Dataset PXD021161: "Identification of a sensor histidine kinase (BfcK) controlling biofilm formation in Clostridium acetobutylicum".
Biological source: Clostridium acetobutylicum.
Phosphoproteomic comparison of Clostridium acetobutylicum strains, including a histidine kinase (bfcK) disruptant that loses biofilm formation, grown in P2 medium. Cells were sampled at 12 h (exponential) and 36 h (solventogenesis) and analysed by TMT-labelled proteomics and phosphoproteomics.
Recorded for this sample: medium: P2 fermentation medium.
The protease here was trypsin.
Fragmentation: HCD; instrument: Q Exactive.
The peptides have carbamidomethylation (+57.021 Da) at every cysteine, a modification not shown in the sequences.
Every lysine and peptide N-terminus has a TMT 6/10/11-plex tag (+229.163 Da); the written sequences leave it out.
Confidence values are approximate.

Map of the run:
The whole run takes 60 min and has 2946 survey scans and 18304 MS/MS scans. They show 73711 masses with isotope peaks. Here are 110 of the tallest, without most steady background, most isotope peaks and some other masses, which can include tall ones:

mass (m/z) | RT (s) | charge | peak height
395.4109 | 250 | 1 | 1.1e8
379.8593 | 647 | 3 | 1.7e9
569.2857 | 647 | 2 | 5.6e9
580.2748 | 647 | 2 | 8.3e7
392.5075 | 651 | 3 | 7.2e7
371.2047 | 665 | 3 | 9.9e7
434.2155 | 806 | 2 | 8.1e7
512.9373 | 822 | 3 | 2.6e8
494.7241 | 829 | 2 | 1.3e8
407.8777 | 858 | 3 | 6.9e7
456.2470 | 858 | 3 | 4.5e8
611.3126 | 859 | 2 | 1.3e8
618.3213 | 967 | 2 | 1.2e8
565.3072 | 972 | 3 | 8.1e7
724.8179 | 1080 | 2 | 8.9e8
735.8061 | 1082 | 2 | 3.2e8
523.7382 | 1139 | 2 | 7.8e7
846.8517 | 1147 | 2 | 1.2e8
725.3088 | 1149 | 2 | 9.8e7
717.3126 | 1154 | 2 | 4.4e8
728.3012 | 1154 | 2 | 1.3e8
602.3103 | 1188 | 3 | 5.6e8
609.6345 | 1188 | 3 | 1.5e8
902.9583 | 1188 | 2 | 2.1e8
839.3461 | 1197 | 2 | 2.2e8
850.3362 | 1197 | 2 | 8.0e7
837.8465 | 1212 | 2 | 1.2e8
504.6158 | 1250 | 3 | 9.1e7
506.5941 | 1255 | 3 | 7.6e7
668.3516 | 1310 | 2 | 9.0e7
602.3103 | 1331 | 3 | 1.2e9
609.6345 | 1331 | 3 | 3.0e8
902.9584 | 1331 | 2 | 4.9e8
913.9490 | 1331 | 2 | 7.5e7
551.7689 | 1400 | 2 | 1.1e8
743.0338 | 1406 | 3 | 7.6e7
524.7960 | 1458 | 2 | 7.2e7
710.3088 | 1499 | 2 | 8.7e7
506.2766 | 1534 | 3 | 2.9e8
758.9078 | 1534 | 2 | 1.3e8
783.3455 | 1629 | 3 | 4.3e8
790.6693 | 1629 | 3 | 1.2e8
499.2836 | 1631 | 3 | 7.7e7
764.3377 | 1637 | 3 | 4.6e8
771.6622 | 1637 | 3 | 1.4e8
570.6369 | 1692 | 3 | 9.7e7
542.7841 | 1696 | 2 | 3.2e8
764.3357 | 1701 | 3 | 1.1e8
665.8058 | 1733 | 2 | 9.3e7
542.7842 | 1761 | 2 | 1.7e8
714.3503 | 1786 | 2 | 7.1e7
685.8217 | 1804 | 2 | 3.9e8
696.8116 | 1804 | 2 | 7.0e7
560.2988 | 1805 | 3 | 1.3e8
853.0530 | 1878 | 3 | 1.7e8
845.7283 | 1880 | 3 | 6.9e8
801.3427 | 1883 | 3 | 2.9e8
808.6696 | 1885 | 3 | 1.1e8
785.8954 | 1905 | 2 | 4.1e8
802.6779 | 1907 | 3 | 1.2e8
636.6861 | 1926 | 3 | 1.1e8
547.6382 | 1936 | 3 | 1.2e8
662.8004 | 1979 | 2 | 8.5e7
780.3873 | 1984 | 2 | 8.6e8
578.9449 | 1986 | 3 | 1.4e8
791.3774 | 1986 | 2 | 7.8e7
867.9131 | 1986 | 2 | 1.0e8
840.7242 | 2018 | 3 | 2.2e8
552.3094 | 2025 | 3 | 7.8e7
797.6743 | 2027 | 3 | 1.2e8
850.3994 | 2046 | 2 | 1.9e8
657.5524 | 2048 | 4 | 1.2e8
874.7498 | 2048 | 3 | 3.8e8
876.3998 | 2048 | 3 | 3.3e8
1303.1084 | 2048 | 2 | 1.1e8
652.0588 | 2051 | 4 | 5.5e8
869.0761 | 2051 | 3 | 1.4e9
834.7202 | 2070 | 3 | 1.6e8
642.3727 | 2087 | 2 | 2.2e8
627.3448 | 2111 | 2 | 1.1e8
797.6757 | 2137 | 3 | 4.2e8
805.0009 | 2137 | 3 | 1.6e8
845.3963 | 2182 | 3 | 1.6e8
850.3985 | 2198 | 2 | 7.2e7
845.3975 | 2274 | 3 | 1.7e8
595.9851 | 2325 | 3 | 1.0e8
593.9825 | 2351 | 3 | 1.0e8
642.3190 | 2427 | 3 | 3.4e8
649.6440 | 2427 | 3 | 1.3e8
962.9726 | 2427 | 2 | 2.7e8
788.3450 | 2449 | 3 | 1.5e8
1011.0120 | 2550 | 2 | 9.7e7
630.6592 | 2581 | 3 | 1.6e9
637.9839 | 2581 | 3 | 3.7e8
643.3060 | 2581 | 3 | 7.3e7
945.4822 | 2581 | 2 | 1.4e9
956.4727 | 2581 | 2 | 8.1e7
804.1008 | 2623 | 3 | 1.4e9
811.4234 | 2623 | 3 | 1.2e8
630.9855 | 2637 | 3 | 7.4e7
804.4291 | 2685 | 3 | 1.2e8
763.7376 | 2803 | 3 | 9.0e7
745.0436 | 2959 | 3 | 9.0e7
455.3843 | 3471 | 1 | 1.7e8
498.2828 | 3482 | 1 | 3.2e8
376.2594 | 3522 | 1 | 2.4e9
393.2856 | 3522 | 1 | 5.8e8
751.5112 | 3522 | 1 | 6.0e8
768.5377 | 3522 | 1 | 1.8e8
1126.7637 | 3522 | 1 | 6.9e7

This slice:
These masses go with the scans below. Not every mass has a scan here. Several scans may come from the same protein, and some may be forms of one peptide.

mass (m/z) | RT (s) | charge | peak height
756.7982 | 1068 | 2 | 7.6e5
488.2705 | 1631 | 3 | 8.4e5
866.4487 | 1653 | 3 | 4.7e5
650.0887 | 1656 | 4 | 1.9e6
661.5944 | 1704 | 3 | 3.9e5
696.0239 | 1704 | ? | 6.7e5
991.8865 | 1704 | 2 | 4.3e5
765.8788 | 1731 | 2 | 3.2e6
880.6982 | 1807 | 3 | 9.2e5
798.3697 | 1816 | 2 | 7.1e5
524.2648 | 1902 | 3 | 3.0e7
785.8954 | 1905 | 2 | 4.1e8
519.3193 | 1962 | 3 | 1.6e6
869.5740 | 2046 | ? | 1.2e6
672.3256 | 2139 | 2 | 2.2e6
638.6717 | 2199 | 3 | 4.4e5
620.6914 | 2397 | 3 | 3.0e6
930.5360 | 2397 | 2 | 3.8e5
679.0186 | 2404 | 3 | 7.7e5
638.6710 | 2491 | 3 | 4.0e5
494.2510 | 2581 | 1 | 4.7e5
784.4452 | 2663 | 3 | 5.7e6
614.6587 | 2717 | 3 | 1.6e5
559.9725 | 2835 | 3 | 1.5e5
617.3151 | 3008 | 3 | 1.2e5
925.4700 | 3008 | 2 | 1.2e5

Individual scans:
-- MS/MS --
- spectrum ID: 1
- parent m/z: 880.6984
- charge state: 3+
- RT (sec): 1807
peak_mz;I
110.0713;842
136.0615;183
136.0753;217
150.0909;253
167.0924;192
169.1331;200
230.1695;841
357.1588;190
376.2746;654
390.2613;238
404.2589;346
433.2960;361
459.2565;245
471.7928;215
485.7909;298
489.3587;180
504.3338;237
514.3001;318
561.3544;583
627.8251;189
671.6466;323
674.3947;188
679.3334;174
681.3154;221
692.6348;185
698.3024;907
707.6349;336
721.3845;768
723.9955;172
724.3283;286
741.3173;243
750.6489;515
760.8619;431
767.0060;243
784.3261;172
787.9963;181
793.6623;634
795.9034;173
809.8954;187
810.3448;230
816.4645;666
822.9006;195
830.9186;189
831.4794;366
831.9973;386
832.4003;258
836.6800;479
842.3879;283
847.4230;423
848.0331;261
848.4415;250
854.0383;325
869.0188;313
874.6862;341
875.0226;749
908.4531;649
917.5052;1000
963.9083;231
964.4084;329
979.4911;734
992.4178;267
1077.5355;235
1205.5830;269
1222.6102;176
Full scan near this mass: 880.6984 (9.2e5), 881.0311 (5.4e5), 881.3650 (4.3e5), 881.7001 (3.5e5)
Peaks accounted for:
- b3++ +KGY, 404.2589
- b4++ +Y, 485.7909
- b5++ +G, 514.3001
- b7++ +SY(ph), 679.3334
- b8++ +Y, 760.8619
- b9++ +Y, 842.3879
- b10++ +Y(ph), 963.9083
- b11++ +G, 992.4178
- prec-H3PO4+++, 848.0331
- prec-H2O+++, 874.6862
- prec-NH3+++, 875.0226
- imm H, 110.0713
- imm Y, 136.0753
- cleaved tag, 230.1695
- b10++ 13C, 964.4084
Candidates, best first:
1. KGYYGSY(ph)YYY(ph)GHEEEN	70%
2. KGYYGSYY(ph)YY(ph)GHEEEN	10%
3. KGYYGSY(ph)YY(ph)YGHEEEN	10%
The site of the modification is ambiguous.

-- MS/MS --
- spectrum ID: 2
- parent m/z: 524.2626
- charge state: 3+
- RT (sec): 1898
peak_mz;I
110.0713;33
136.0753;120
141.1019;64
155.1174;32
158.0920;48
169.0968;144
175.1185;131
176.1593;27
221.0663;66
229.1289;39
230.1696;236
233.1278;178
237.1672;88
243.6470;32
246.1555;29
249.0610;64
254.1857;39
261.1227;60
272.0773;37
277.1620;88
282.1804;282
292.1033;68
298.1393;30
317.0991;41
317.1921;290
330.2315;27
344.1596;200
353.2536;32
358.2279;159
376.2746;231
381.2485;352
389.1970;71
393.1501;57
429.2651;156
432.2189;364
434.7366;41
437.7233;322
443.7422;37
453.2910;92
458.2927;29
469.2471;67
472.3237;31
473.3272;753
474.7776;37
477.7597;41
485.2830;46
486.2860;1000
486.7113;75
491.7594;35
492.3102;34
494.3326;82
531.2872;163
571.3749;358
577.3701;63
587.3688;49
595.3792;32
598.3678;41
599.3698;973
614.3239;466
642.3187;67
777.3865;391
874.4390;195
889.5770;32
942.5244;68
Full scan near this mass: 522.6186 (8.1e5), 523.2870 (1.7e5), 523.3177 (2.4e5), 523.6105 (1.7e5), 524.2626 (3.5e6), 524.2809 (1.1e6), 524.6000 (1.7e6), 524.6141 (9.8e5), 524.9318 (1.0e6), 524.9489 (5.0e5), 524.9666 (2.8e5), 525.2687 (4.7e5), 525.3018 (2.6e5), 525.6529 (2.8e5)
Peaks accounted for:
- y1 +R, 175.1185
- y2 +A, 246.1555
- y3 +A, 317.1921
- y4 +D, 432.2189
- y5 +V, 531.2872
- y8++ +PYT(ph), 486.7113
- b1 +Q, 358.2279
- b2 +A, 429.2651
- b3 +G, 486.2860
- b4 +L, 599.3698
- y1-NH3, 158.0920
- y2-NH3, 229.1289
- y6-H3PO4, 614.3239
- y7-H3PO4, 777.3865
- y7-H3PO4++, 389.1970
- y8-H3PO4, 874.4390
- y8-H3PO4++, 437.7233
- b7-H3PO4, 942.5244
- a1, 330.2315
- a3, 458.2927
- a4, 571.3749
- PY-CO internal, 233.1278
- PY internal, 261.1227
- imm Y, 136.0753
- cleaved tag, 230.1696
Candidates, best first:
1. QAGLPYT(ph)VDAAR	90%

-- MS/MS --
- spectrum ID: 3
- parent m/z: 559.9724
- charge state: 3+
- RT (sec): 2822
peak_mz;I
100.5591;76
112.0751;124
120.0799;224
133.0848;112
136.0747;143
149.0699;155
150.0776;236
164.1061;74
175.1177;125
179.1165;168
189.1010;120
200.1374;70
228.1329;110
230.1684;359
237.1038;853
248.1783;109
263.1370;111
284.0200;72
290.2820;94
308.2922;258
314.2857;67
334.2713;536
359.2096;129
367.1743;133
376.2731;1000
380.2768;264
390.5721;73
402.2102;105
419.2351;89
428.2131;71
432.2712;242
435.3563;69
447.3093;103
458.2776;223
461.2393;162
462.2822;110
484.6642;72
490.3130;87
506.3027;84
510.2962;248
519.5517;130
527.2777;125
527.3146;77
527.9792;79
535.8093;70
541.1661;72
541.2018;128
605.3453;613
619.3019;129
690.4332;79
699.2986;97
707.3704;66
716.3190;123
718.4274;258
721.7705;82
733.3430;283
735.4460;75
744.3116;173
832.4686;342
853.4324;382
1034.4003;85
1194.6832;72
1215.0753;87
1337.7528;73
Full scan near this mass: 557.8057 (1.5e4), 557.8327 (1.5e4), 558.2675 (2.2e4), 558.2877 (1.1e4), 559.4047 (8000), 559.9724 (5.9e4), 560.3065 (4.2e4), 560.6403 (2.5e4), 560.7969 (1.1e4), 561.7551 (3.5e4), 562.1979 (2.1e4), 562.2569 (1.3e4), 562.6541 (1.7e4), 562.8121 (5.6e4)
Peaks accounted for:
- y1 +K, 376.2731
- y2 +Y(ph), 619.3019
- y3 +N, 733.3430
- y3++, 367.1743
- b1 +E, 359.2096
- b2 +V, 458.2776
- b3 +F, 605.3453
- b4 +L, 718.4274
- b5 +N, 832.4686
- y3-NH3, 716.3190
- a4, 690.4332
- prec-H3PO4+++, 527.3146
- imm F, 120.0799
- imm Y, 136.0747
- cleaved tag, 230.1684
Candidates, best first:
1. EVFLNINY(ph)K	99%

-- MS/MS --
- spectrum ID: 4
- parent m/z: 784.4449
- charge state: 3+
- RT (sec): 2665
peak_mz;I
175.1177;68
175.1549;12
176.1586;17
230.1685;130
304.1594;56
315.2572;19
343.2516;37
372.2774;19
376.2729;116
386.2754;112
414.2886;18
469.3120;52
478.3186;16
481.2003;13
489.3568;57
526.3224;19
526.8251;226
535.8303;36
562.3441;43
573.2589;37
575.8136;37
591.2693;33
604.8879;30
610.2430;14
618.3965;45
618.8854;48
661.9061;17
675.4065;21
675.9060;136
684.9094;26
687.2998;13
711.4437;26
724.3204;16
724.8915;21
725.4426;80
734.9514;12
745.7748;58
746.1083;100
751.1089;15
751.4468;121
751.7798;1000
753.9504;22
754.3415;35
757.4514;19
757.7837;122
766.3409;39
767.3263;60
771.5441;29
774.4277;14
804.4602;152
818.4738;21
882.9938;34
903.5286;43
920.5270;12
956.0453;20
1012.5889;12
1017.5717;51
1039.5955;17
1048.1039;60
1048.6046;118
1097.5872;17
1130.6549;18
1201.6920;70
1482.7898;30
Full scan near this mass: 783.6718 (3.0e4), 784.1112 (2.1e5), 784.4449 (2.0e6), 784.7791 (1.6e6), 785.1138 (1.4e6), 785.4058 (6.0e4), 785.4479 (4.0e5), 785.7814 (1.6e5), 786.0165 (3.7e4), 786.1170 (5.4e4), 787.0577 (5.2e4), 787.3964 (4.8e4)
Peaks accounted for:
- y1 +K, 376.2729
- y2 +I, 489.3568
- y3 +E, 618.3965
- y5 +GE, 804.4602
- y6 +V, 903.5286
- y7 +N, 1017.5717
- y8 +L, 1130.6549
- y9 +A, 1201.6920
- b1 +I, 343.2516
- b2 +A, 414.2886
- b3 +K, 771.5441
- b3++, 386.2754
- b6++ +PS(ph)D, 575.8136
- b9++ +ALN, 724.8915
- b10++ +V, 774.4277
- y12-H3PO4, 1482.7898
- y13-H3PO4++, 920.5270
- y14-H3PO4++, 956.0453
- b5-H3PO4++, 469.3120
- b6-H3PO4++, 526.8251
- b7-H3PO4++, 562.3441
- b8-H3PO4++, 618.8854
- b9-H3PO4++, 675.9060
- b10-H3PO4++, 725.4426
- b11-H3PO4++, 753.9504
- b12-H3PO4++, 818.4738
- b13-H3PO4++, 882.9938
- a1, 315.2572
- prec-H3PO4+++, 751.7798
- cleaved tag, 230.1685
Candidates, best first:
1. IAKPS(ph)DALNVGEEIK	99%

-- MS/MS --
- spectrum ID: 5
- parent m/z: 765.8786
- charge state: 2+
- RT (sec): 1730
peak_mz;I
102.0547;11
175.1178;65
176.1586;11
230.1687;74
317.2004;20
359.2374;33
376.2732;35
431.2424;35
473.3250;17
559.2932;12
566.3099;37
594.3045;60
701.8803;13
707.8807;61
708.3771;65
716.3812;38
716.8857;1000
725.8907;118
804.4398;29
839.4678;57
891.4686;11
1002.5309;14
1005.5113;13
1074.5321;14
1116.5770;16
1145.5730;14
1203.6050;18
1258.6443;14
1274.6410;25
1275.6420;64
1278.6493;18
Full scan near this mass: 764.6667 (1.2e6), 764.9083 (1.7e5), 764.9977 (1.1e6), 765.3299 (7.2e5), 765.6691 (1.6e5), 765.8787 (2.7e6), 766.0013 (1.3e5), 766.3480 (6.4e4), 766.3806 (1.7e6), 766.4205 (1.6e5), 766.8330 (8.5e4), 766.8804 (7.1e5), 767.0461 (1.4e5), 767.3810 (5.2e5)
Peaks accounted for:
- y1 +R, 175.1178
- y3 +AI, 359.2374
- b1 +S, 317.2004
- b2 +N, 431.2424
- b3 +Y, 594.3045
- b5 +PI, 804.4398
- b6 +S, 891.4686
- b7 +N, 1005.5113
- y8-H3PO4, 839.4678
- y9-H3PO4, 1002.5309
- y10-H3PO4, 1116.5770
- b8-H3PO4, 1074.5321
- b9-H3PO4, 1145.5730
- b10-H3PO4, 1258.6443
- a3, 566.3099
- prec-H3PO4++, 716.8857
- cleaved tag, 230.1687
Candidates, best first:
1. SNYPISNS(ph)AIR	99%

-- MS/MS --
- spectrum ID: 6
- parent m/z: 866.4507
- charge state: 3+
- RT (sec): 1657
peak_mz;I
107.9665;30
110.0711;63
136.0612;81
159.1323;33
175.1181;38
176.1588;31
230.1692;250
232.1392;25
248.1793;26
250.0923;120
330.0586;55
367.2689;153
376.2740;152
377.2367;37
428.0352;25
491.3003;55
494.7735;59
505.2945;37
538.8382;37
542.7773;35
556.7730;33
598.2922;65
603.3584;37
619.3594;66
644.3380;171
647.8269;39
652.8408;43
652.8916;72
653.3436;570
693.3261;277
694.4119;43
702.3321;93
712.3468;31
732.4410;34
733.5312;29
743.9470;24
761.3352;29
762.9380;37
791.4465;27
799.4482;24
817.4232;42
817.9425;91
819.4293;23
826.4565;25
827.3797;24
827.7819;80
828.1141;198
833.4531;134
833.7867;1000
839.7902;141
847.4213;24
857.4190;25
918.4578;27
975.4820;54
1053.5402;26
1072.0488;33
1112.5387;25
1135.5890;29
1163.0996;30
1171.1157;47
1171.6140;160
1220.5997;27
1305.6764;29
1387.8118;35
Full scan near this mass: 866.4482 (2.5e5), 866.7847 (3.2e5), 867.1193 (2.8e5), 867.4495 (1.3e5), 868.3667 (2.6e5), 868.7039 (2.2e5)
Peaks accounted for:
- y1 +K, 376.2740
- y2 +K, 733.5312
- y2++, 367.2689
- y5++ +VED, 538.8382
- y6++ +E, 603.3584
- y7++ +V, 652.8916
- b1 +F, 377.2367
- b2 +Q, 505.2945
- b6, 847.4213
- b7 +A, 918.4578
- b8 +G, 975.4820
- b9 +H, 1112.5387
- b9++, 556.7730
- b12++ +T(ph)VE, 761.3352
- y8-H3PO4, 1387.8118
- y8-H3PO4++, 694.4119
- y9-H3PO4++, 762.9380
- y10-H3PO4++, 791.4465
- b10-H3PO4++, 598.2922
- b11-H3PO4++, 647.8269
- b12-H3PO4++, 712.3468
- a6, 819.4293
- prec-H3PO4+++, 833.7867
- imm H, 110.0711
- cleaved tag, 230.1692
Candidates, best first:
1. FQGGNNAGHT(ph)VEVEDKK	99%

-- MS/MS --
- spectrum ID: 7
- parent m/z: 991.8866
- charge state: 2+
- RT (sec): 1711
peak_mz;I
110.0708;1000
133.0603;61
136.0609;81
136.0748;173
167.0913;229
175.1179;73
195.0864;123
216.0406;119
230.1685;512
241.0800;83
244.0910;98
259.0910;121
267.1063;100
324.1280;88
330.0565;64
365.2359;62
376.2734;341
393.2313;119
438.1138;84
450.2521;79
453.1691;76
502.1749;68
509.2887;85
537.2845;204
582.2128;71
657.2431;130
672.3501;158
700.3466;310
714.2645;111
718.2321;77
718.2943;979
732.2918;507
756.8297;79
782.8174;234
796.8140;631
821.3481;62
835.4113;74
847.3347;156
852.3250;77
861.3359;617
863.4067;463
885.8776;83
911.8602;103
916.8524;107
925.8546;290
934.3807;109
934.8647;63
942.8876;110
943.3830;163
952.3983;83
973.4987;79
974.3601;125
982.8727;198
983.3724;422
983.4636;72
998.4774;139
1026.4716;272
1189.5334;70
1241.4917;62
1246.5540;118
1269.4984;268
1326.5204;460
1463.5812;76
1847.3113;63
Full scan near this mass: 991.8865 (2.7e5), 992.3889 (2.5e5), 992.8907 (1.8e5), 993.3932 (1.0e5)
Peaks accounted for:
- y1 +N, 133.0603
- y5, 657.2431
- y6 +G, 714.2645
- b1 +Y, 393.2313
- b2 +G, 450.2521
- b3 +S, 537.2845
- b4 +Y, 700.3466
- b5 +Y, 863.4067
- b6 +Y, 1026.4716
- b7 +Y(ph), 1269.4984
- b8 +G, 1326.5204
- b9 +H, 1463.5812
- b9++, 732.2918
- b10++ +E, 796.8140
- b11++ +E, 861.3359
- b12++ +E, 925.8546
- y2-H2O, 244.0910
- y4-H2O, 502.1749
- b11-H2O++, 852.3250
- b12-H2O++, 916.8524
- a1, 365.2359
- a3, 509.2887
- a4, 672.3501
- a5, 835.4113
- a6, 998.4774
- prec-H3PO4++, 942.8876
- prec-H2O++, 982.8727
- prec-NH3++, 983.3724
- GH-CO internal, 167.0913
- GH internal, 195.0864
- EE-H2O internal, 241.0800
- EE internal, 259.0910
- HE internal, 267.1063
- GHE internal, 324.1280
- Y(ph)GH internal, 438.1138
- GHEE internal, 453.1691
- imm H, 110.0708
- imm Y, 136.0748
- imm Y(ph), 216.0406
- cleaved tag, 230.1685
- prec-H3PO4++ 13C, 943.3830
Candidates, best first:
1. YGSYYYY(ph)GHEEEN	99%

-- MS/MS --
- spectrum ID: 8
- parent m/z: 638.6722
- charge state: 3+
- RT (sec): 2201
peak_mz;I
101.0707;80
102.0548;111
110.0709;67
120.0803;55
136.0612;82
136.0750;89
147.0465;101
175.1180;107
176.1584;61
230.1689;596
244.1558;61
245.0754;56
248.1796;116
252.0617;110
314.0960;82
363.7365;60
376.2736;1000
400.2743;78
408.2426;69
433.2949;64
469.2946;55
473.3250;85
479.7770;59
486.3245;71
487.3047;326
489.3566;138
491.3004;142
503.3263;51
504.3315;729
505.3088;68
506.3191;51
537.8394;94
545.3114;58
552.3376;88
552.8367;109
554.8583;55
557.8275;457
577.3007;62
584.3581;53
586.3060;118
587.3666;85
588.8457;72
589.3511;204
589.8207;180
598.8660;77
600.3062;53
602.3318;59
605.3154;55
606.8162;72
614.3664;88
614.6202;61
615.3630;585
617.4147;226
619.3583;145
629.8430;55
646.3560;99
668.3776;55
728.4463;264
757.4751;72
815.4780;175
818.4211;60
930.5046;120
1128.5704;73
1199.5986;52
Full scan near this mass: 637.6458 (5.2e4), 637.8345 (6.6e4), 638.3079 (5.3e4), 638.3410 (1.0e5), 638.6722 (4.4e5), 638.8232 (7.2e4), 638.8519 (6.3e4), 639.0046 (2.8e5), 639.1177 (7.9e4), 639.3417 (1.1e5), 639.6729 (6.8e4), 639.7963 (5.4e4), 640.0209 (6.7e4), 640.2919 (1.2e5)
Peaks accounted for:
- y1 +K, 376.2736
- y2 +Q, 504.3315
- y3 +L, 617.4147
- b2 +GL, 400.2743
- b3 +S, 487.3047
- b4 +Q, 615.3630
- b5 +I, 728.4463
- b6 +S, 815.4780
- b7 +D, 930.5046
- y2-H2O, 486.3245
- y2-NH3++, 244.1558
- y5-H3PO4, 757.4751
- b3-H2O, 469.2946
- b9-H3PO4, 1128.5704
- b10-H3PO4, 1199.5986
- a4, 587.3666
- DE internal, 245.0754
- imm Q, 101.0707
- imm E, 102.0548
- cleaved tag, 230.1689
Candidates, best first:
1. GLSQISDES(ph)ALQK	99%

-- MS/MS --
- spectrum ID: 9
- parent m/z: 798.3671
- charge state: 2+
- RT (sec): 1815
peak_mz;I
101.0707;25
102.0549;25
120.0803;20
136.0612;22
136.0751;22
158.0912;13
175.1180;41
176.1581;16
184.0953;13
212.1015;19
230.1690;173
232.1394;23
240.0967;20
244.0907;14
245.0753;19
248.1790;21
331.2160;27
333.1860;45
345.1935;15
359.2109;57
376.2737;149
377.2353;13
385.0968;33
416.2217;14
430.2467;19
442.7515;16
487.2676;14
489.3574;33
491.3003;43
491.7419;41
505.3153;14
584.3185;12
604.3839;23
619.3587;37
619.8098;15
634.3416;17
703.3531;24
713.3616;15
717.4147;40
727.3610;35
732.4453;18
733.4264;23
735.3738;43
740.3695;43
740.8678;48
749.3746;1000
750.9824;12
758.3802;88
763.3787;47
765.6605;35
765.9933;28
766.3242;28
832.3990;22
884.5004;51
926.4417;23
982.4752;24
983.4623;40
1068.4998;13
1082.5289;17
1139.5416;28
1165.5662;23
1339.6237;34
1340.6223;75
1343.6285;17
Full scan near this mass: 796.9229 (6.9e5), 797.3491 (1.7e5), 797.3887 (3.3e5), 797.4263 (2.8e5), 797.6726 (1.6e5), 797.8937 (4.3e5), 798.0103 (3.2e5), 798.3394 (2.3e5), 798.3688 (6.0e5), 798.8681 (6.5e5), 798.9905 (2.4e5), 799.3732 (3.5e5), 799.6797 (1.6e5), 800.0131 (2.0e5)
Peaks accounted for:
- y1 +R, 175.1180
- y2 +G, 232.1394
- y3 +T, 333.1860
- b1 +E, 359.2109
- b2 +A, 430.2467
- b3 +G, 487.2676
- b4 +F, 634.3416
- b5 +E, 763.3787
- b6 +Y, 926.4417
- b7 +G, 983.4623
- b8 +V, 1082.5289
- y1-NH3, 158.0912
- y4-H3PO4, 416.2217
- y7-H3PO4, 735.3738
- y10-H3PO4, 1068.4998
- y11-H3PO4, 1139.5416
- b9-H3PO4, 1165.5662
- a1, 331.2160
- prec-H3PO4++, 749.3746
- imm E, 102.0549
- imm F, 120.0803
- imm Y, 136.0751
- cleaved tag, 230.1690
Candidates, best first:
1. EAGFEYGVT(ph)TGR	99%

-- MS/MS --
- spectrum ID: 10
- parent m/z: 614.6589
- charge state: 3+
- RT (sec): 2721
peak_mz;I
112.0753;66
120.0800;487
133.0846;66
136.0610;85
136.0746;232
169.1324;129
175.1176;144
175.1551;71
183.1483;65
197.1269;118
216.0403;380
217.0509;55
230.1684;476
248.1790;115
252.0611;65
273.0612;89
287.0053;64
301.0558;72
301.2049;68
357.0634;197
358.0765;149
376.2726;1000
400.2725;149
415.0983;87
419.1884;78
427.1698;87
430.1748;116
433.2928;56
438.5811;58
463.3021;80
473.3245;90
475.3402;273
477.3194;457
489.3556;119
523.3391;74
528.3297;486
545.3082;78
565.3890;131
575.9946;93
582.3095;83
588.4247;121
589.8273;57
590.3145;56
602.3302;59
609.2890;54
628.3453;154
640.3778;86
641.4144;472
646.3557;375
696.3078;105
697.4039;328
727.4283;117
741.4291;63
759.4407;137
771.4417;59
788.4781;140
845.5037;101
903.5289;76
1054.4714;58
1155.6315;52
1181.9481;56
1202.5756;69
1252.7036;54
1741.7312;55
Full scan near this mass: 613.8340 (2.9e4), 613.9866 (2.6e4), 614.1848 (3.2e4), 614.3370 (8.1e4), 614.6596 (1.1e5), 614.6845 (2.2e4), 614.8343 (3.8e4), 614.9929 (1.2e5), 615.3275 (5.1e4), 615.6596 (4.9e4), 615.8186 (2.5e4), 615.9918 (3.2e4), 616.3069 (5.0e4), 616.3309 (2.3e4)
Peaks accounted for:
- y1 +K, 376.2726
- y2 +T, 477.3194
- y3 +Y, 640.3778
- y4 +G, 697.4039
- y7 +GGY(ph), 1054.4714
- b1 +A, 301.2049
- b2 +V, 400.2725
- b3 +Q, 528.3297
- b4 +L, 641.4144
- b5 +F, 788.4781
- b6 +G, 845.5037
- b9 +GY(ph)G, 1202.5756
- GY(ph)-CO internal, 273.0612
- GY(ph) internal, 301.0558
- GGY(ph) internal, 358.0765
- GGY(ph)G internal, 415.0983
- imm F, 120.0800
- imm Y, 136.0746
- imm Y(ph), 216.0403
- cleaved tag, 230.1684
Candidates, best first:
1. AVQLFGGY(ph)GYTK	99%

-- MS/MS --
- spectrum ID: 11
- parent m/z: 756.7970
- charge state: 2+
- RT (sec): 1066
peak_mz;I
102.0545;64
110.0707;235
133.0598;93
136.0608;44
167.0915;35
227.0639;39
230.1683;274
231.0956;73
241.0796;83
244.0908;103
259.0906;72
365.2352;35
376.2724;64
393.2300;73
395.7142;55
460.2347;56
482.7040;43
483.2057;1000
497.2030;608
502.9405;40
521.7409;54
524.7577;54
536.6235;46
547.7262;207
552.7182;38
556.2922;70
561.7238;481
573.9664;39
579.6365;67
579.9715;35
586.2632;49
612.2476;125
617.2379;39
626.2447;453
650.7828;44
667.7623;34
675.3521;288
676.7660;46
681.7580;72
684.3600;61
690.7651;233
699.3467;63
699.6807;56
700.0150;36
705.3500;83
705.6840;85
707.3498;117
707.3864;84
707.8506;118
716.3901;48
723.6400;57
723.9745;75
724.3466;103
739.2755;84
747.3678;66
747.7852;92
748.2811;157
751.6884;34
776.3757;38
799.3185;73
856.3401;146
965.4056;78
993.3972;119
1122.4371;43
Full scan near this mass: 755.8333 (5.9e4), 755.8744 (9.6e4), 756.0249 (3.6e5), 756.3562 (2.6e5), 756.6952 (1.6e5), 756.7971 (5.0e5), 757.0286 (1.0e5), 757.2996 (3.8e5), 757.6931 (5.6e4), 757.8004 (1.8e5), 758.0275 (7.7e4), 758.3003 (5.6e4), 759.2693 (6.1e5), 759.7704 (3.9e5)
Against scan 7, this peptide measures about 470.18 Da lighter. Recurring here: that scan's b1 and y1. Shifted by that mass, divided by the ion's charge: that scan's b6 to 556.2922 (b2 here), b7 to 799.3185 (b3 here), b8 to 856.3401 (b4 here), b9 to 993.3972 (b5 here), b9++ to 497.2030 (b5++ here).
Peaks accounted for:
- y1 +N, 133.0598
- b1 +Y, 393.2300
- b2 +Y, 556.2922
- b3 +Y(ph), 799.3185
- b4 +G, 856.3401
- b5 +H, 993.3972
- b5++, 497.2030
- b6 +E, 1122.4371
- b6++, 561.7238
- b7++ +E, 626.2447
- b8++ +E, 690.7651
- y2-H2O, 244.0908
- b6-H2O++, 552.7182
- b7-H2O++, 617.2379
- b8-H2O++, 681.7580
- a1, 365.2352
- a5, 965.4056
- prec-H2O++, 747.7852
- prec-NH3++, 748.2811
- EE-CO internal, 231.0956
- EE-H2O internal, 241.0796
- EE internal, 259.0906
- imm E, 102.0545
- imm H, 110.0707
- cleaved tag, 230.1683
Candidates, best first:
1. YYY(ph)GHEEEN	95%

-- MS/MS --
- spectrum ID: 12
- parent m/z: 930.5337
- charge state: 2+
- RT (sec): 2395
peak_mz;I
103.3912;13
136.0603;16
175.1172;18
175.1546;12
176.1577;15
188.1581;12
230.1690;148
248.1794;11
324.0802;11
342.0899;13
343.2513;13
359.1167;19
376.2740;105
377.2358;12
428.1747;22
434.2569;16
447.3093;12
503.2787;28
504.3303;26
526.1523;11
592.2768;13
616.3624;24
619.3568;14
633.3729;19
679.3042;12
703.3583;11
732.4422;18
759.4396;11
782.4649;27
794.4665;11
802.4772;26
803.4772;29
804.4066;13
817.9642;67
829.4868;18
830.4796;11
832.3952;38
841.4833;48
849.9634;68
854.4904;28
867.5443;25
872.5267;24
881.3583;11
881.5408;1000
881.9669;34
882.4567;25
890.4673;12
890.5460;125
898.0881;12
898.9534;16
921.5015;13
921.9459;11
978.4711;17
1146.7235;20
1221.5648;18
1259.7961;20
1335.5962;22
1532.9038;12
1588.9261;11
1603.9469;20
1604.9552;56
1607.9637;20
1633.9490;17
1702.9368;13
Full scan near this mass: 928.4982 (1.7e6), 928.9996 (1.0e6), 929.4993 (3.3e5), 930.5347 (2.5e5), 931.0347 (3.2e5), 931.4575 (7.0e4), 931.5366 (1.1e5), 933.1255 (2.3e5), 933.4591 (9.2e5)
Peaks accounted for:
- y1 +K, 376.2740
- y2 +Q, 504.3303
- y3 +E, 633.3729
- y4 +V, 732.4422
- y6 +GK, 1146.7235
- y7 +I, 1259.7961
- b2 +GF, 434.2569
- b3-H3PO4, 503.2787
- b4-H3PO4, 616.3624
- prec-H3PO4++, 881.5408
- cleaved tag, 230.1690
Candidates, best first:
1. GFS(ph)IGKVEQK	98%

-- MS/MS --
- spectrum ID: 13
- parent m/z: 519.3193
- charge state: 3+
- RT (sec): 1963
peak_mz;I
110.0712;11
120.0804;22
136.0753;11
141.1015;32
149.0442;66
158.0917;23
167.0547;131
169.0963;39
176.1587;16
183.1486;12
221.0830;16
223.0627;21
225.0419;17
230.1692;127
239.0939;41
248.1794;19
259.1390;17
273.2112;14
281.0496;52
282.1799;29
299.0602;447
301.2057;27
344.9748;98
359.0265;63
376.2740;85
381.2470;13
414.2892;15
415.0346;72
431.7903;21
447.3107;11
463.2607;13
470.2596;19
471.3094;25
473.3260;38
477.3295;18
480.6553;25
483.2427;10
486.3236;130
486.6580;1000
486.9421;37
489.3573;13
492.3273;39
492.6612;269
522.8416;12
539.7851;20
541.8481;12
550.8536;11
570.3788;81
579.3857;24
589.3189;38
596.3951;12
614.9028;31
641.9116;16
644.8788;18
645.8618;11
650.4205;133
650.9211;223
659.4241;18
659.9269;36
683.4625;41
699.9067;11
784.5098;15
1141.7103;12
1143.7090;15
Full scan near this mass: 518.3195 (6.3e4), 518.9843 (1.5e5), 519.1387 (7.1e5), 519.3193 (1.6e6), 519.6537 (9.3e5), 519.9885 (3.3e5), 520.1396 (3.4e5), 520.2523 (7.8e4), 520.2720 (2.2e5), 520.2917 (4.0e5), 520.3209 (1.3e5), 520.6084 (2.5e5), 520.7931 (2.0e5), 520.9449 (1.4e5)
Peaks accounted for:
- y1 +K, 376.2740
- y3++ +KE, 431.7903
- b1 +A, 301.2057
- b2 +L, 414.2892
- y5-H3PO4++, 522.8416
- y6-H3PO4++, 579.3857
- b4-H3PO4, 596.3951
- b5-H3PO4++, 477.3295
- b6-H3PO4++, 541.8481
- a1, 273.2112
- prec-H3PO4+++, 486.6580
- cleaved tag, 230.1692
Candidates, best first:
1. ALLS(ph)KEK	98%

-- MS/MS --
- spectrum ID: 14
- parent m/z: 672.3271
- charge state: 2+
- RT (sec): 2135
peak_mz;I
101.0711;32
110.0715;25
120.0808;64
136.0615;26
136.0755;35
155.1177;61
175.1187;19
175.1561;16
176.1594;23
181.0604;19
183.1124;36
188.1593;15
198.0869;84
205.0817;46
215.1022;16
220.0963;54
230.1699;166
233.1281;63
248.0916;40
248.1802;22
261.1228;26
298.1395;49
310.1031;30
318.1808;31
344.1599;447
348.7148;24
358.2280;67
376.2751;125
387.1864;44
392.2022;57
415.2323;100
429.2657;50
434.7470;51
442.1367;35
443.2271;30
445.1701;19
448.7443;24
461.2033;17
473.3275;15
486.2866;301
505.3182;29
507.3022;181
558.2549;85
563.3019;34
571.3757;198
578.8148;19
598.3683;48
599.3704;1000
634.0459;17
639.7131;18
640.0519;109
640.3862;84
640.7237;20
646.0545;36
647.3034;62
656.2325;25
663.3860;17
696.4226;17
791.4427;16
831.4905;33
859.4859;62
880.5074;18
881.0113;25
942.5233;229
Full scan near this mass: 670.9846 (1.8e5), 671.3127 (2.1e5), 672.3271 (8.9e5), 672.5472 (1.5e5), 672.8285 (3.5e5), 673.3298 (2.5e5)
Against scan 2, this peptide measures about 227.13 Da lighter. Shared peaks include scan 2's b1, b2, b3 and b4.
Peaks accounted for:
- y2 +DA, 205.0817
- b1 +Q, 358.2280
- b2 +A, 429.2657
- b3 +G, 486.2866
- b4 +L, 599.3704
- b5 +P, 696.4226
- b6 +Y, 859.4859
- y4-H3PO4, 387.1864
- y6-H3PO4, 647.3034
- b7-H3PO4, 942.5233
- a4, 571.3757
- a6, 831.4905
- PYT(ph) internal, 442.1367
- PYT(ph)VD internal, 656.2325
- imm Q, 101.0711
- imm Y, 136.0755
- cleaved tag, 230.1699
Candidates, best first:
1. QAGLPYT(ph)VDA	99%

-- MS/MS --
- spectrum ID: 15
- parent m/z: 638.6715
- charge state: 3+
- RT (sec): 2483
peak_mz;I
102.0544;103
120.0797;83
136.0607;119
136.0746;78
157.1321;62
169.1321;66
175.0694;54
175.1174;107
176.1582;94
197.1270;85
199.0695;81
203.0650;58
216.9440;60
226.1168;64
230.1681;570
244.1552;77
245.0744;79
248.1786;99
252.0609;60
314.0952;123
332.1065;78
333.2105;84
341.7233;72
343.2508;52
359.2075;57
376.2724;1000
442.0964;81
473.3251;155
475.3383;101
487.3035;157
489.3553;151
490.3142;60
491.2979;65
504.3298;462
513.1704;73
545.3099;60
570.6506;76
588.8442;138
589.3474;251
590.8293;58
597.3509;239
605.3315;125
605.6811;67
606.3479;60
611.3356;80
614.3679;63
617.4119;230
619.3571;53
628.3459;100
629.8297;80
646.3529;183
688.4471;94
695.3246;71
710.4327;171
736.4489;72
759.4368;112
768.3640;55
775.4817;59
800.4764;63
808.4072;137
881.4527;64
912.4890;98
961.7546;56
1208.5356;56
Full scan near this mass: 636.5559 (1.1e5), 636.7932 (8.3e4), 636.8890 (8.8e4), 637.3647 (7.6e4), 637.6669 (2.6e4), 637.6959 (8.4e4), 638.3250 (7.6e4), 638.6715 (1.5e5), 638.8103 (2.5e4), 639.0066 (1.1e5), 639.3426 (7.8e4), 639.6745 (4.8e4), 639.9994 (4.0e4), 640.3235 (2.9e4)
Same precursor as scan 8, but 5 min later. A modification may sit on another residue here, which would move the fragments between the two sites. Recurring here: scan 8's y1, y2 and y3.
Peaks accounted for:
- y1 +K, 376.2724
- y2 +Q, 504.3298
- y3 +L, 617.4119
- y4 +A, 688.4471
- y5 +S, 775.4817
- b4, 695.3246
- b5 +I, 808.4072
- y2-NH3, 487.3035
- y2-NH3++, 244.1552
- b4-H3PO4, 597.3509
- b5-H3PO4, 710.4327
- b7-H3PO4, 912.4890
- b9-H2O, 1208.5356
- SDE-H2O internal, 314.0952
- SDE internal, 332.1065
- imm E, 102.0544
- cleaved tag, 230.1681
Candidates, best first:
1. GLS(ph)QISDESALQK	99%

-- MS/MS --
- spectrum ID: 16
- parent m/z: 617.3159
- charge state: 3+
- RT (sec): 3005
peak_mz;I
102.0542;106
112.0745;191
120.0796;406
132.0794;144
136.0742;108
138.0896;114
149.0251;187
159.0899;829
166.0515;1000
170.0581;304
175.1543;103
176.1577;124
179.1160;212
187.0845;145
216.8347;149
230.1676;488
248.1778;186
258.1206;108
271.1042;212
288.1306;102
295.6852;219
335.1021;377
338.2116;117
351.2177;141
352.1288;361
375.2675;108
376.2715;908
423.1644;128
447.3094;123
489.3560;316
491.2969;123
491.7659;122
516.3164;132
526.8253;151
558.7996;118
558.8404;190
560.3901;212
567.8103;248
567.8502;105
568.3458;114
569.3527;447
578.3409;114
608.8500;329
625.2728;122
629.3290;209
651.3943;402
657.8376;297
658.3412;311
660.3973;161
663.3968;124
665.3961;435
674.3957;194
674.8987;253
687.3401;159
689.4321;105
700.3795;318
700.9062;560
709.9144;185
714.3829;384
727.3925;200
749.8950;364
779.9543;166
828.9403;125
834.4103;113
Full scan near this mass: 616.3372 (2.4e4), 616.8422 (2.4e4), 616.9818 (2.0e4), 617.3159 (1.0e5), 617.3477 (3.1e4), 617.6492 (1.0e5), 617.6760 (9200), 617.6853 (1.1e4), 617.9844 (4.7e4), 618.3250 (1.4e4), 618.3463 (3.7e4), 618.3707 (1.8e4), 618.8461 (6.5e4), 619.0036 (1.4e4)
Peaks accounted for:
- y1 +M(ox), 166.0515
- y2 +W, 352.1288
- y3 +A, 423.1644
- b3 +S(ph)LD, 625.2728
- b4++ +K, 491.7659
- b6++ +FQ, 629.3290
- b7++ +G, 657.8376
- b8++ +L, 714.3829
- b9++ +A, 749.8950
- y1-CH4SO, 102.0542
- y2-CH4SO, 288.1306
- b5-H3PO4++, 516.3164
- b7-H3PO4++, 608.8500
- b8-H3PO4++, 665.3961
- b9-H3PO4++, 700.9062
- imm F, 120.0796
- imm W, 159.0899
- cleaved tag, 230.1676
- b7++ 13C, 658.3412
Candidates, best first:
1. S(ph)LDKFQGLAWM(ox)	99%

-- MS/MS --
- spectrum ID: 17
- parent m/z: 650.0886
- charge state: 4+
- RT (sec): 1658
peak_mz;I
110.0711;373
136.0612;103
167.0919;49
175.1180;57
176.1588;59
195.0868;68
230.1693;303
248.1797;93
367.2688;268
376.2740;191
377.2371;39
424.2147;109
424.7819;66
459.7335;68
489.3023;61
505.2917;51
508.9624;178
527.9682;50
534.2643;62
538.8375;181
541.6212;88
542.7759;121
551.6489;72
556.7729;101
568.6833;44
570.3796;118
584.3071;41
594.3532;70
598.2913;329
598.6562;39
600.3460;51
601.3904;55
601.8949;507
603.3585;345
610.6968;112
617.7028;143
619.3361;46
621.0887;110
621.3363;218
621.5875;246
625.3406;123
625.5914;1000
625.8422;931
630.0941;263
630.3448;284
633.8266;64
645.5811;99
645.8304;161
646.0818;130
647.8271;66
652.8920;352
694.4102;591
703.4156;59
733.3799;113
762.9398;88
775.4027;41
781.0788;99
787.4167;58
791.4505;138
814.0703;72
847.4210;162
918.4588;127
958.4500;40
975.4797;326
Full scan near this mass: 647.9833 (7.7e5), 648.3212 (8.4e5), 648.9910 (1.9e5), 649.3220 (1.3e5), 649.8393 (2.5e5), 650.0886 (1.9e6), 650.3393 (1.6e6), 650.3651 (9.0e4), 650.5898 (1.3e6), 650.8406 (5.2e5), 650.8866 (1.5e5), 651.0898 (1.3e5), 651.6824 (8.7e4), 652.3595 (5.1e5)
The same neutral mass as scan 6, at another charge and at about the same time. Shared peaks include that scan's b7, b8, b9++, y1, y2++, y5++, y6++ and y7++.
Peaks accounted for:
- y1 +K, 376.2740
- y2++ +K, 367.2688
- y3++ +D, 424.7819
- y4++ +E, 489.3023
- y5++ +V, 538.8375
- y6++ +E, 603.3585
- y7++ +V, 652.8920
- y9+++ +HT(ph), 541.6212
- y11+++ +AG, 584.3071
- b1 +F, 377.2371
- b2 +Q, 505.2917
- b4 +GG, 619.3361
- b5 +N, 733.3799
- b6 +N, 847.4210
- b7 +A, 918.4588
- b8 +G, 975.4797
- b9++ +H, 556.7729
- y6-H2O++, 594.3532
- y8-H3PO4++, 694.4102
- y9-H3PO4++, 762.9398
- y10-H3PO4++, 791.4505
- b8-NH3, 958.4500
- b10-H3PO4++, 598.2913
- b11-H3PO4++, 647.8271
- prec-H3PO4++++, 625.5914
- prec-H2O++++, 645.5811
- prec-NH3++++, 645.8304
- GH-CO internal, 167.0919
- GH internal, 195.0868
- imm H, 110.0711
- cleaved tag, 230.1693
- prec-H3PO4++++ 13C, 625.8422
- prec-NH3++++ 13C, 646.0818
Candidates, best first:
1. FQGGNNAGHT(ph)VEVEDKK	99%

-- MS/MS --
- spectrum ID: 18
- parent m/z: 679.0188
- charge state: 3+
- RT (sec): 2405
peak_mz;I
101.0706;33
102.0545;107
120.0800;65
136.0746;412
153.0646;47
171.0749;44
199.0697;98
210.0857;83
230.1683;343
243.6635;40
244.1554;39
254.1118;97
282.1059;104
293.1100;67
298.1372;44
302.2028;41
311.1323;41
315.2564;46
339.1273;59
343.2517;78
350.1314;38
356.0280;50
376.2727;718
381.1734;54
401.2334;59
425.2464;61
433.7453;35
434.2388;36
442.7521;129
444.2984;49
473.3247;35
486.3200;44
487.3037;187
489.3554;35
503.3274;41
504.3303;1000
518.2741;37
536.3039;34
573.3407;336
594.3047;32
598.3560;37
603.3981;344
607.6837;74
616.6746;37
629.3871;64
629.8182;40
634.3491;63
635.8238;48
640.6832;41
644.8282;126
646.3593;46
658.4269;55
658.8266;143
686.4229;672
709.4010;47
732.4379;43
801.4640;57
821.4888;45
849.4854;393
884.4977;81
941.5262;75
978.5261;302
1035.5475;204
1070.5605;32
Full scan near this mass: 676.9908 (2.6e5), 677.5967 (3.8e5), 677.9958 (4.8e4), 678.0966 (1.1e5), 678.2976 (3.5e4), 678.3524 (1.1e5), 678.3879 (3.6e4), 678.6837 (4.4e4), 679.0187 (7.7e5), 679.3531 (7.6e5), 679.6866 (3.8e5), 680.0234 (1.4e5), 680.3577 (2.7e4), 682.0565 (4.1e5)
Peaks accounted for:
- y1 +K, 376.2727
- y2 +Q, 504.3303
- y3 +V, 603.3981
- y3++, 302.2028
- y4 +E, 732.4379
- b1 +I, 343.2517
- b2 +T, 444.2984
- b3 +E, 573.3407
- b4 +I, 686.4229
- b5 +Y, 849.4854
- b6 +E, 978.5261
- b7 +G, 1035.5475
- y2-H2O, 486.3200
- y2-NH3, 487.3037
- y2-NH3++, 244.1554
- y5-H3PO4, 801.4640
- y5-H3PO4++, 401.2334
- a1, 315.2564
- a4, 658.4269
- a5, 821.4888
- prec-H3PO4+++, 646.3593
- YE internal, 293.1100
- YEG internal, 350.1314
- imm Q, 101.0706
- imm E, 102.0545
- imm Y, 136.0746
- cleaved tag, 230.1683
Candidates, best first:
1. ITEIYEGTS(ph)EVQK	95%

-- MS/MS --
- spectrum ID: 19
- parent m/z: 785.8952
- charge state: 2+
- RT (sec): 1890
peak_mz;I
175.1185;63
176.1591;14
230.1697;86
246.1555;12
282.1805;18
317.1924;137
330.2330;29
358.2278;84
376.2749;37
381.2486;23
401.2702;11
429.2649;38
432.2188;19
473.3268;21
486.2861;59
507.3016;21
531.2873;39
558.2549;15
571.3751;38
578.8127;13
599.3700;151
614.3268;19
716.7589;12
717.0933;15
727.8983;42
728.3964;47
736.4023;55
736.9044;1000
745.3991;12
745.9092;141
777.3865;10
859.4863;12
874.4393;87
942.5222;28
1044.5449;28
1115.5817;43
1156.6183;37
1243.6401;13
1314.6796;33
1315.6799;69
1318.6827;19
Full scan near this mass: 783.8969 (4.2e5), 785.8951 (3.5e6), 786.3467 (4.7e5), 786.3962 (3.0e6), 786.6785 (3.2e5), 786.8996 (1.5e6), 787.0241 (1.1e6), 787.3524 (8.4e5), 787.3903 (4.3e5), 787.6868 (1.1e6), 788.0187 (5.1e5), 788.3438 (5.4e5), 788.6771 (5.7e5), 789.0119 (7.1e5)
The same neutral mass as scan 2, in a different charge state and at about the same time. Recurring here: that scan's b2, b3, b4, y1, y2, y3, y4 and y5.
Peaks accounted for:
- y1 +R, 175.1185
- y2 +A, 246.1555
- y3 +A, 317.1924
- y4 +D, 432.2188
- y5 +V, 531.2873
- b1 +Q, 358.2278
- b2 +A, 429.2649
- b3 +G, 486.2861
- b4 +L, 599.3700
- b6 +PY, 859.4863
- y6-H3PO4, 614.3268
- y8-H3PO4, 874.4393
- y10-H3PO4, 1044.5449
- y11-H3PO4, 1115.5817
- b7-H3PO4, 942.5222
- b9-H3PO4, 1156.6183
- a1, 330.2330
- a2, 401.2702
- a4, 571.3751
- prec-H3PO4++, 736.9044
- prec-NH3++, 777.3865
- cleaved tag, 230.1697
Candidates, best first:
1. QAGLPYT(ph)VDAAR	99%

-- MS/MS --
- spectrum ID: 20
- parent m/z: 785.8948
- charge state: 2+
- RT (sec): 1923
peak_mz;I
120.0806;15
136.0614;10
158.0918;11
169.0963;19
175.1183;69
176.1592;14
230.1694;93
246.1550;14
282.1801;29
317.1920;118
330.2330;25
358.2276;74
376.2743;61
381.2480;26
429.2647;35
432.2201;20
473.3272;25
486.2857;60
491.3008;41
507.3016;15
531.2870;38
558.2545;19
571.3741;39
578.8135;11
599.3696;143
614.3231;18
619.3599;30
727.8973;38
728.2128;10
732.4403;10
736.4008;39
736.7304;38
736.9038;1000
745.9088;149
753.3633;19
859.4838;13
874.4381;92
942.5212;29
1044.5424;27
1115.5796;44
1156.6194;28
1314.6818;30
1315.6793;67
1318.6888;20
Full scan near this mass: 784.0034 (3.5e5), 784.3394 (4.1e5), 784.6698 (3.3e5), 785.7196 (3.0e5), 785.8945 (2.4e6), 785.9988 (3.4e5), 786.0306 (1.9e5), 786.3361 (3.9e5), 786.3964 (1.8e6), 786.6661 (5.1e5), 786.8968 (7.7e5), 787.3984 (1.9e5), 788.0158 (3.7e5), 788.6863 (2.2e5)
The same precursor as scan 19. Recurring here: scan 19's b3, b4, b6, y1, y2, y3, y4 and y5.
Peaks accounted for:
- y1 +R, 175.1183
- y2 +A, 246.1550
- y3 +A, 317.1920
- y4 +D, 432.2201
- y5 +V, 531.2870
- b1 +Q, 358.2276
- b2 +A, 429.2647
- b3 +G, 486.2857
- b4 +L, 599.3696
- b6 +PY, 859.4838
- y1-NH3, 158.0918
- y6-H3PO4, 614.3231
- y8-H3PO4, 874.4381
- y10-H3PO4, 1044.5424
- y11-H3PO4, 1115.5796
- b7-H3PO4, 942.5212
- b9-H3PO4, 1156.6194
- a1, 330.2330
- a4, 571.3741
- prec-H3PO4++, 736.9038
- cleaved tag, 230.1694
Candidates, best first:
1. QAGLPYT(ph)VDAAR	99%

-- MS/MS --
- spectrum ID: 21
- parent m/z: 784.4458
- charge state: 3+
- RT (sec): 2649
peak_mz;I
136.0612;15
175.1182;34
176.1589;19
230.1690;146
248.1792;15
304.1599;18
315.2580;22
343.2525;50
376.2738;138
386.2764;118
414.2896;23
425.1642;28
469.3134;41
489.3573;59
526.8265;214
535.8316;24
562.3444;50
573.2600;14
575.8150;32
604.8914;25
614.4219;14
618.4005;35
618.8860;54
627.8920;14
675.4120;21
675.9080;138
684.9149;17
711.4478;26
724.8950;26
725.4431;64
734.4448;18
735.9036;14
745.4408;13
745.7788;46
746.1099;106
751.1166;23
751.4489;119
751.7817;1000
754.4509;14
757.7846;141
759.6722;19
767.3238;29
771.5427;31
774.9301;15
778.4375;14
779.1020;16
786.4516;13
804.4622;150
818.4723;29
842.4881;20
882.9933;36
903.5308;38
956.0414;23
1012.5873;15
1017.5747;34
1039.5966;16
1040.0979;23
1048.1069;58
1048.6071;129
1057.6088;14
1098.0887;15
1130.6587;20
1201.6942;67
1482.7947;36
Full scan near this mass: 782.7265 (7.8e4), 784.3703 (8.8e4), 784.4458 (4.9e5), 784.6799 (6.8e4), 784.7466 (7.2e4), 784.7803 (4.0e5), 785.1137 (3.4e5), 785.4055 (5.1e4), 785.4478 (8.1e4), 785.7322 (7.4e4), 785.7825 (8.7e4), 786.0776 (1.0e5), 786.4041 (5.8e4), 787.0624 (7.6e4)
Same precursor as scan 4 and at about the same time. Recurring here: that scan's y1, y2, y3, y5, y6, y7, y8 and y9.
Peaks accounted for:
- y1 +K, 376.2738
- y2 +I, 489.3573
- y3 +E, 618.4005
- y5 +GE, 804.4622
- y6 +V, 903.5308
- y7 +N, 1017.5747
- y8 +L, 1130.6587
- y9 +A, 1201.6942
- b1 +I, 343.2525
- b2 +A, 414.2896
- b3 +K, 771.5427
- b3++, 386.2764
- b6++ +PS(ph)D, 575.8150
- b9++ +ALN, 724.8950
- y5-H2O, 786.4516
- y12-H3PO4, 1482.7947
- y14-H3PO4++, 956.0414
- b5-H3PO4++, 469.3134
- b6-H3PO4++, 526.8265
- b7-H3PO4++, 562.3444
- b8-H3PO4++, 618.8860
- b9-H3PO4++, 675.9080
- b10-H3PO4++, 725.4431
- b12-H3PO4++, 818.4723
- b13-H3PO4++, 882.9933
- a1, 315.2580
- prec-H3PO4+++, 751.7817
- prec-H2O+++, 778.4375
- cleaved tag, 230.1690
Candidates, best first:
1. IAKPS(ph)DALNVGEEIK	99%

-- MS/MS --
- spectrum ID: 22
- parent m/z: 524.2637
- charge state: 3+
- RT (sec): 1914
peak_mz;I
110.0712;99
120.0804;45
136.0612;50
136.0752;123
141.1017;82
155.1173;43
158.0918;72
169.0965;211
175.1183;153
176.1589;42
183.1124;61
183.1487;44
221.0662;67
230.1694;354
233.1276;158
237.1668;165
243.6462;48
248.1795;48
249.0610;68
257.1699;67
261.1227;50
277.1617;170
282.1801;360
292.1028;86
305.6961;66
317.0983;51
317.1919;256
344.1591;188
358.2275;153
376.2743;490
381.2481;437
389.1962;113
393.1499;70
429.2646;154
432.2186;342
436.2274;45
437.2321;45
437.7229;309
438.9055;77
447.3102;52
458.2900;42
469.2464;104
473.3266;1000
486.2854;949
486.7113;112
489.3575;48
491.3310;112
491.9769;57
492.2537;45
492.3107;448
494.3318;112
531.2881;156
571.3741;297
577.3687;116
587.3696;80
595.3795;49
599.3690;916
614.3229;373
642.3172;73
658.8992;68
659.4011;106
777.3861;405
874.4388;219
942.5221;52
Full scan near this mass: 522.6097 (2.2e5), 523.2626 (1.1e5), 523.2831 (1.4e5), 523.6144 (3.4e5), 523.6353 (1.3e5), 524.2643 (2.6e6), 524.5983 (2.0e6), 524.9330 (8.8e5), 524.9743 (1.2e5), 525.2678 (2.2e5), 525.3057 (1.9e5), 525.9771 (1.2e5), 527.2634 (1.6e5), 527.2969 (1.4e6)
Same precursor as scan 2 and at about the same time. Shared peaks include scan 2's b2, b3, b4, y1, y3, y4, y5 and y8++.
Peaks accounted for:
- y1 +R, 175.1183
- y3 +AA, 317.1919
- y4 +D, 432.2186
- y5 +V, 531.2881
- y8++ +PYT(ph), 486.7113
- b1 +Q, 358.2275
- b2 +A, 429.2646
- b3 +G, 486.2854
- b4 +L, 599.3690
- y1-NH3, 158.0918
- y6-H3PO4, 614.3229
- y7-H3PO4, 777.3861
- y7-H3PO4++, 389.1962
- y8-H3PO4, 874.4388
- y8-H3PO4++, 437.7229
- b7-H3PO4, 942.5221
- a3, 458.2900
- a4, 571.3741
- PY-CO internal, 233.1276
- PY internal, 261.1227
- imm Y, 136.0752
- cleaved tag, 230.1694
Candidates, best first:
1. QAGLPYT(ph)VDAAR	99%

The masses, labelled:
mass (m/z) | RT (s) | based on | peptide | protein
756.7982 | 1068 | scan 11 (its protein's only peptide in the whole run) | YYY(ph)GHEEEN | non-specific protein-tyrosine kinase (Q97ER5) (rests on one peptide)
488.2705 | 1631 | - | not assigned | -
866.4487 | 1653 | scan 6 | FQGGNNAGHT(ph)VEVEDKK | purA
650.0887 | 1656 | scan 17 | FQGGNNAGHT(ph)VEVEDKK | purA
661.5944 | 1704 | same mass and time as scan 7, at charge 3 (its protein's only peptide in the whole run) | YGSYYYY(ph)GHEEEN | non-specific protein-tyrosine kinase (Q97ER5) (rests on one peptide)
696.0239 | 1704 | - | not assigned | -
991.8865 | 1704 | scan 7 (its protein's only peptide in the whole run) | YGSYYYY(ph)GHEEEN | non-specific protein-tyrosine kinase (Q97ER5) (rests on one peptide)
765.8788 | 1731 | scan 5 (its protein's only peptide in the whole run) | SNYPISNS(ph)AIR | Ribosomal protein L14E (Archaeal/eukaryotic type) (Q97EK0) (rests on one peptide)
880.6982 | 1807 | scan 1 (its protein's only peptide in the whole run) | KGYYGSY(ph)YYY(ph)GHEEEN (site uncertain) | non-specific protein-tyrosine kinase (Q97ER5) (rests on one peptide)
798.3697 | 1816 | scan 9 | EAGFEYGVT(ph)TGR | purA
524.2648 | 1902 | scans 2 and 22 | QAGLPYT(ph)VDAAR | bcd
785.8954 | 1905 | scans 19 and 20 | QAGLPYT(ph)VDAAR | bcd
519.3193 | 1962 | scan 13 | ALLS(ph)KEK | ispH
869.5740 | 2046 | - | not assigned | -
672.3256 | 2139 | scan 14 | QAGLPYT(ph)VDA | bcd
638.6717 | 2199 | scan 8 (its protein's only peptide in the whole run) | GLSQISDES(ph)ALQK | gatB2 (rests on one peptide)
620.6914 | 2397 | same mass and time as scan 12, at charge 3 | GFS(ph)IGKVEQK | bcd
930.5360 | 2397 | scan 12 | GFS(ph)IGKVEQK | bcd
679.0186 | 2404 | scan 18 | ITEIYEGTS(ph)EVQK | bcd
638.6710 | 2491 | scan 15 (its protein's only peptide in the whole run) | GLS(ph)QISDESALQK | gatB2 (rests on one peptide)
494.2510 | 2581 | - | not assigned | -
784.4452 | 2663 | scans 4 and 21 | IAKPS(ph)DALNVGEEIK | ispH
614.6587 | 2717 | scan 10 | AVQLFGGY(ph)GYTK | bcd
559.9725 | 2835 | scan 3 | EVFLNINY(ph)K | ispH
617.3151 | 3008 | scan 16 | S(ph)LDKFQGLAWM(ox) | bcd
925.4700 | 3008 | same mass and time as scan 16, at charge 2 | S(ph)LDKFQGLAWM(ox) | bcd

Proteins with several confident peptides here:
- Scans 1, 7 and 11: 3 peptides of non-specific protein-tyrosine kinase (CA_C3043, Q97ER5). These scans cover residues 209-224 of its 224 residues.
- Scans 2, 10, 12, 14, 16, 18, 19, 20 and 22: 6 peptides of Acyl-CoA dehydrogenase, short-chain specific (bcd, P52042). These scans cover residues 192-201, 274-284, 307-318, 334-345 and 358-370 of its 379 residues.
- Scans 3, 4, 13 and 21: 3 peptides of 4-hydroxy-3-methylbut-2-enyl diphosphate reductase (ispH, Q97I09). These scans cover residues 323-331, 464-470 and 606-620 of its 642 residues.
- Scans 6, 9 and 17: 2 peptides of Adenylosuccinate synthetase (purA, Q97D87). These scans cover residues 33-49 and 293-304 of its 428 residues.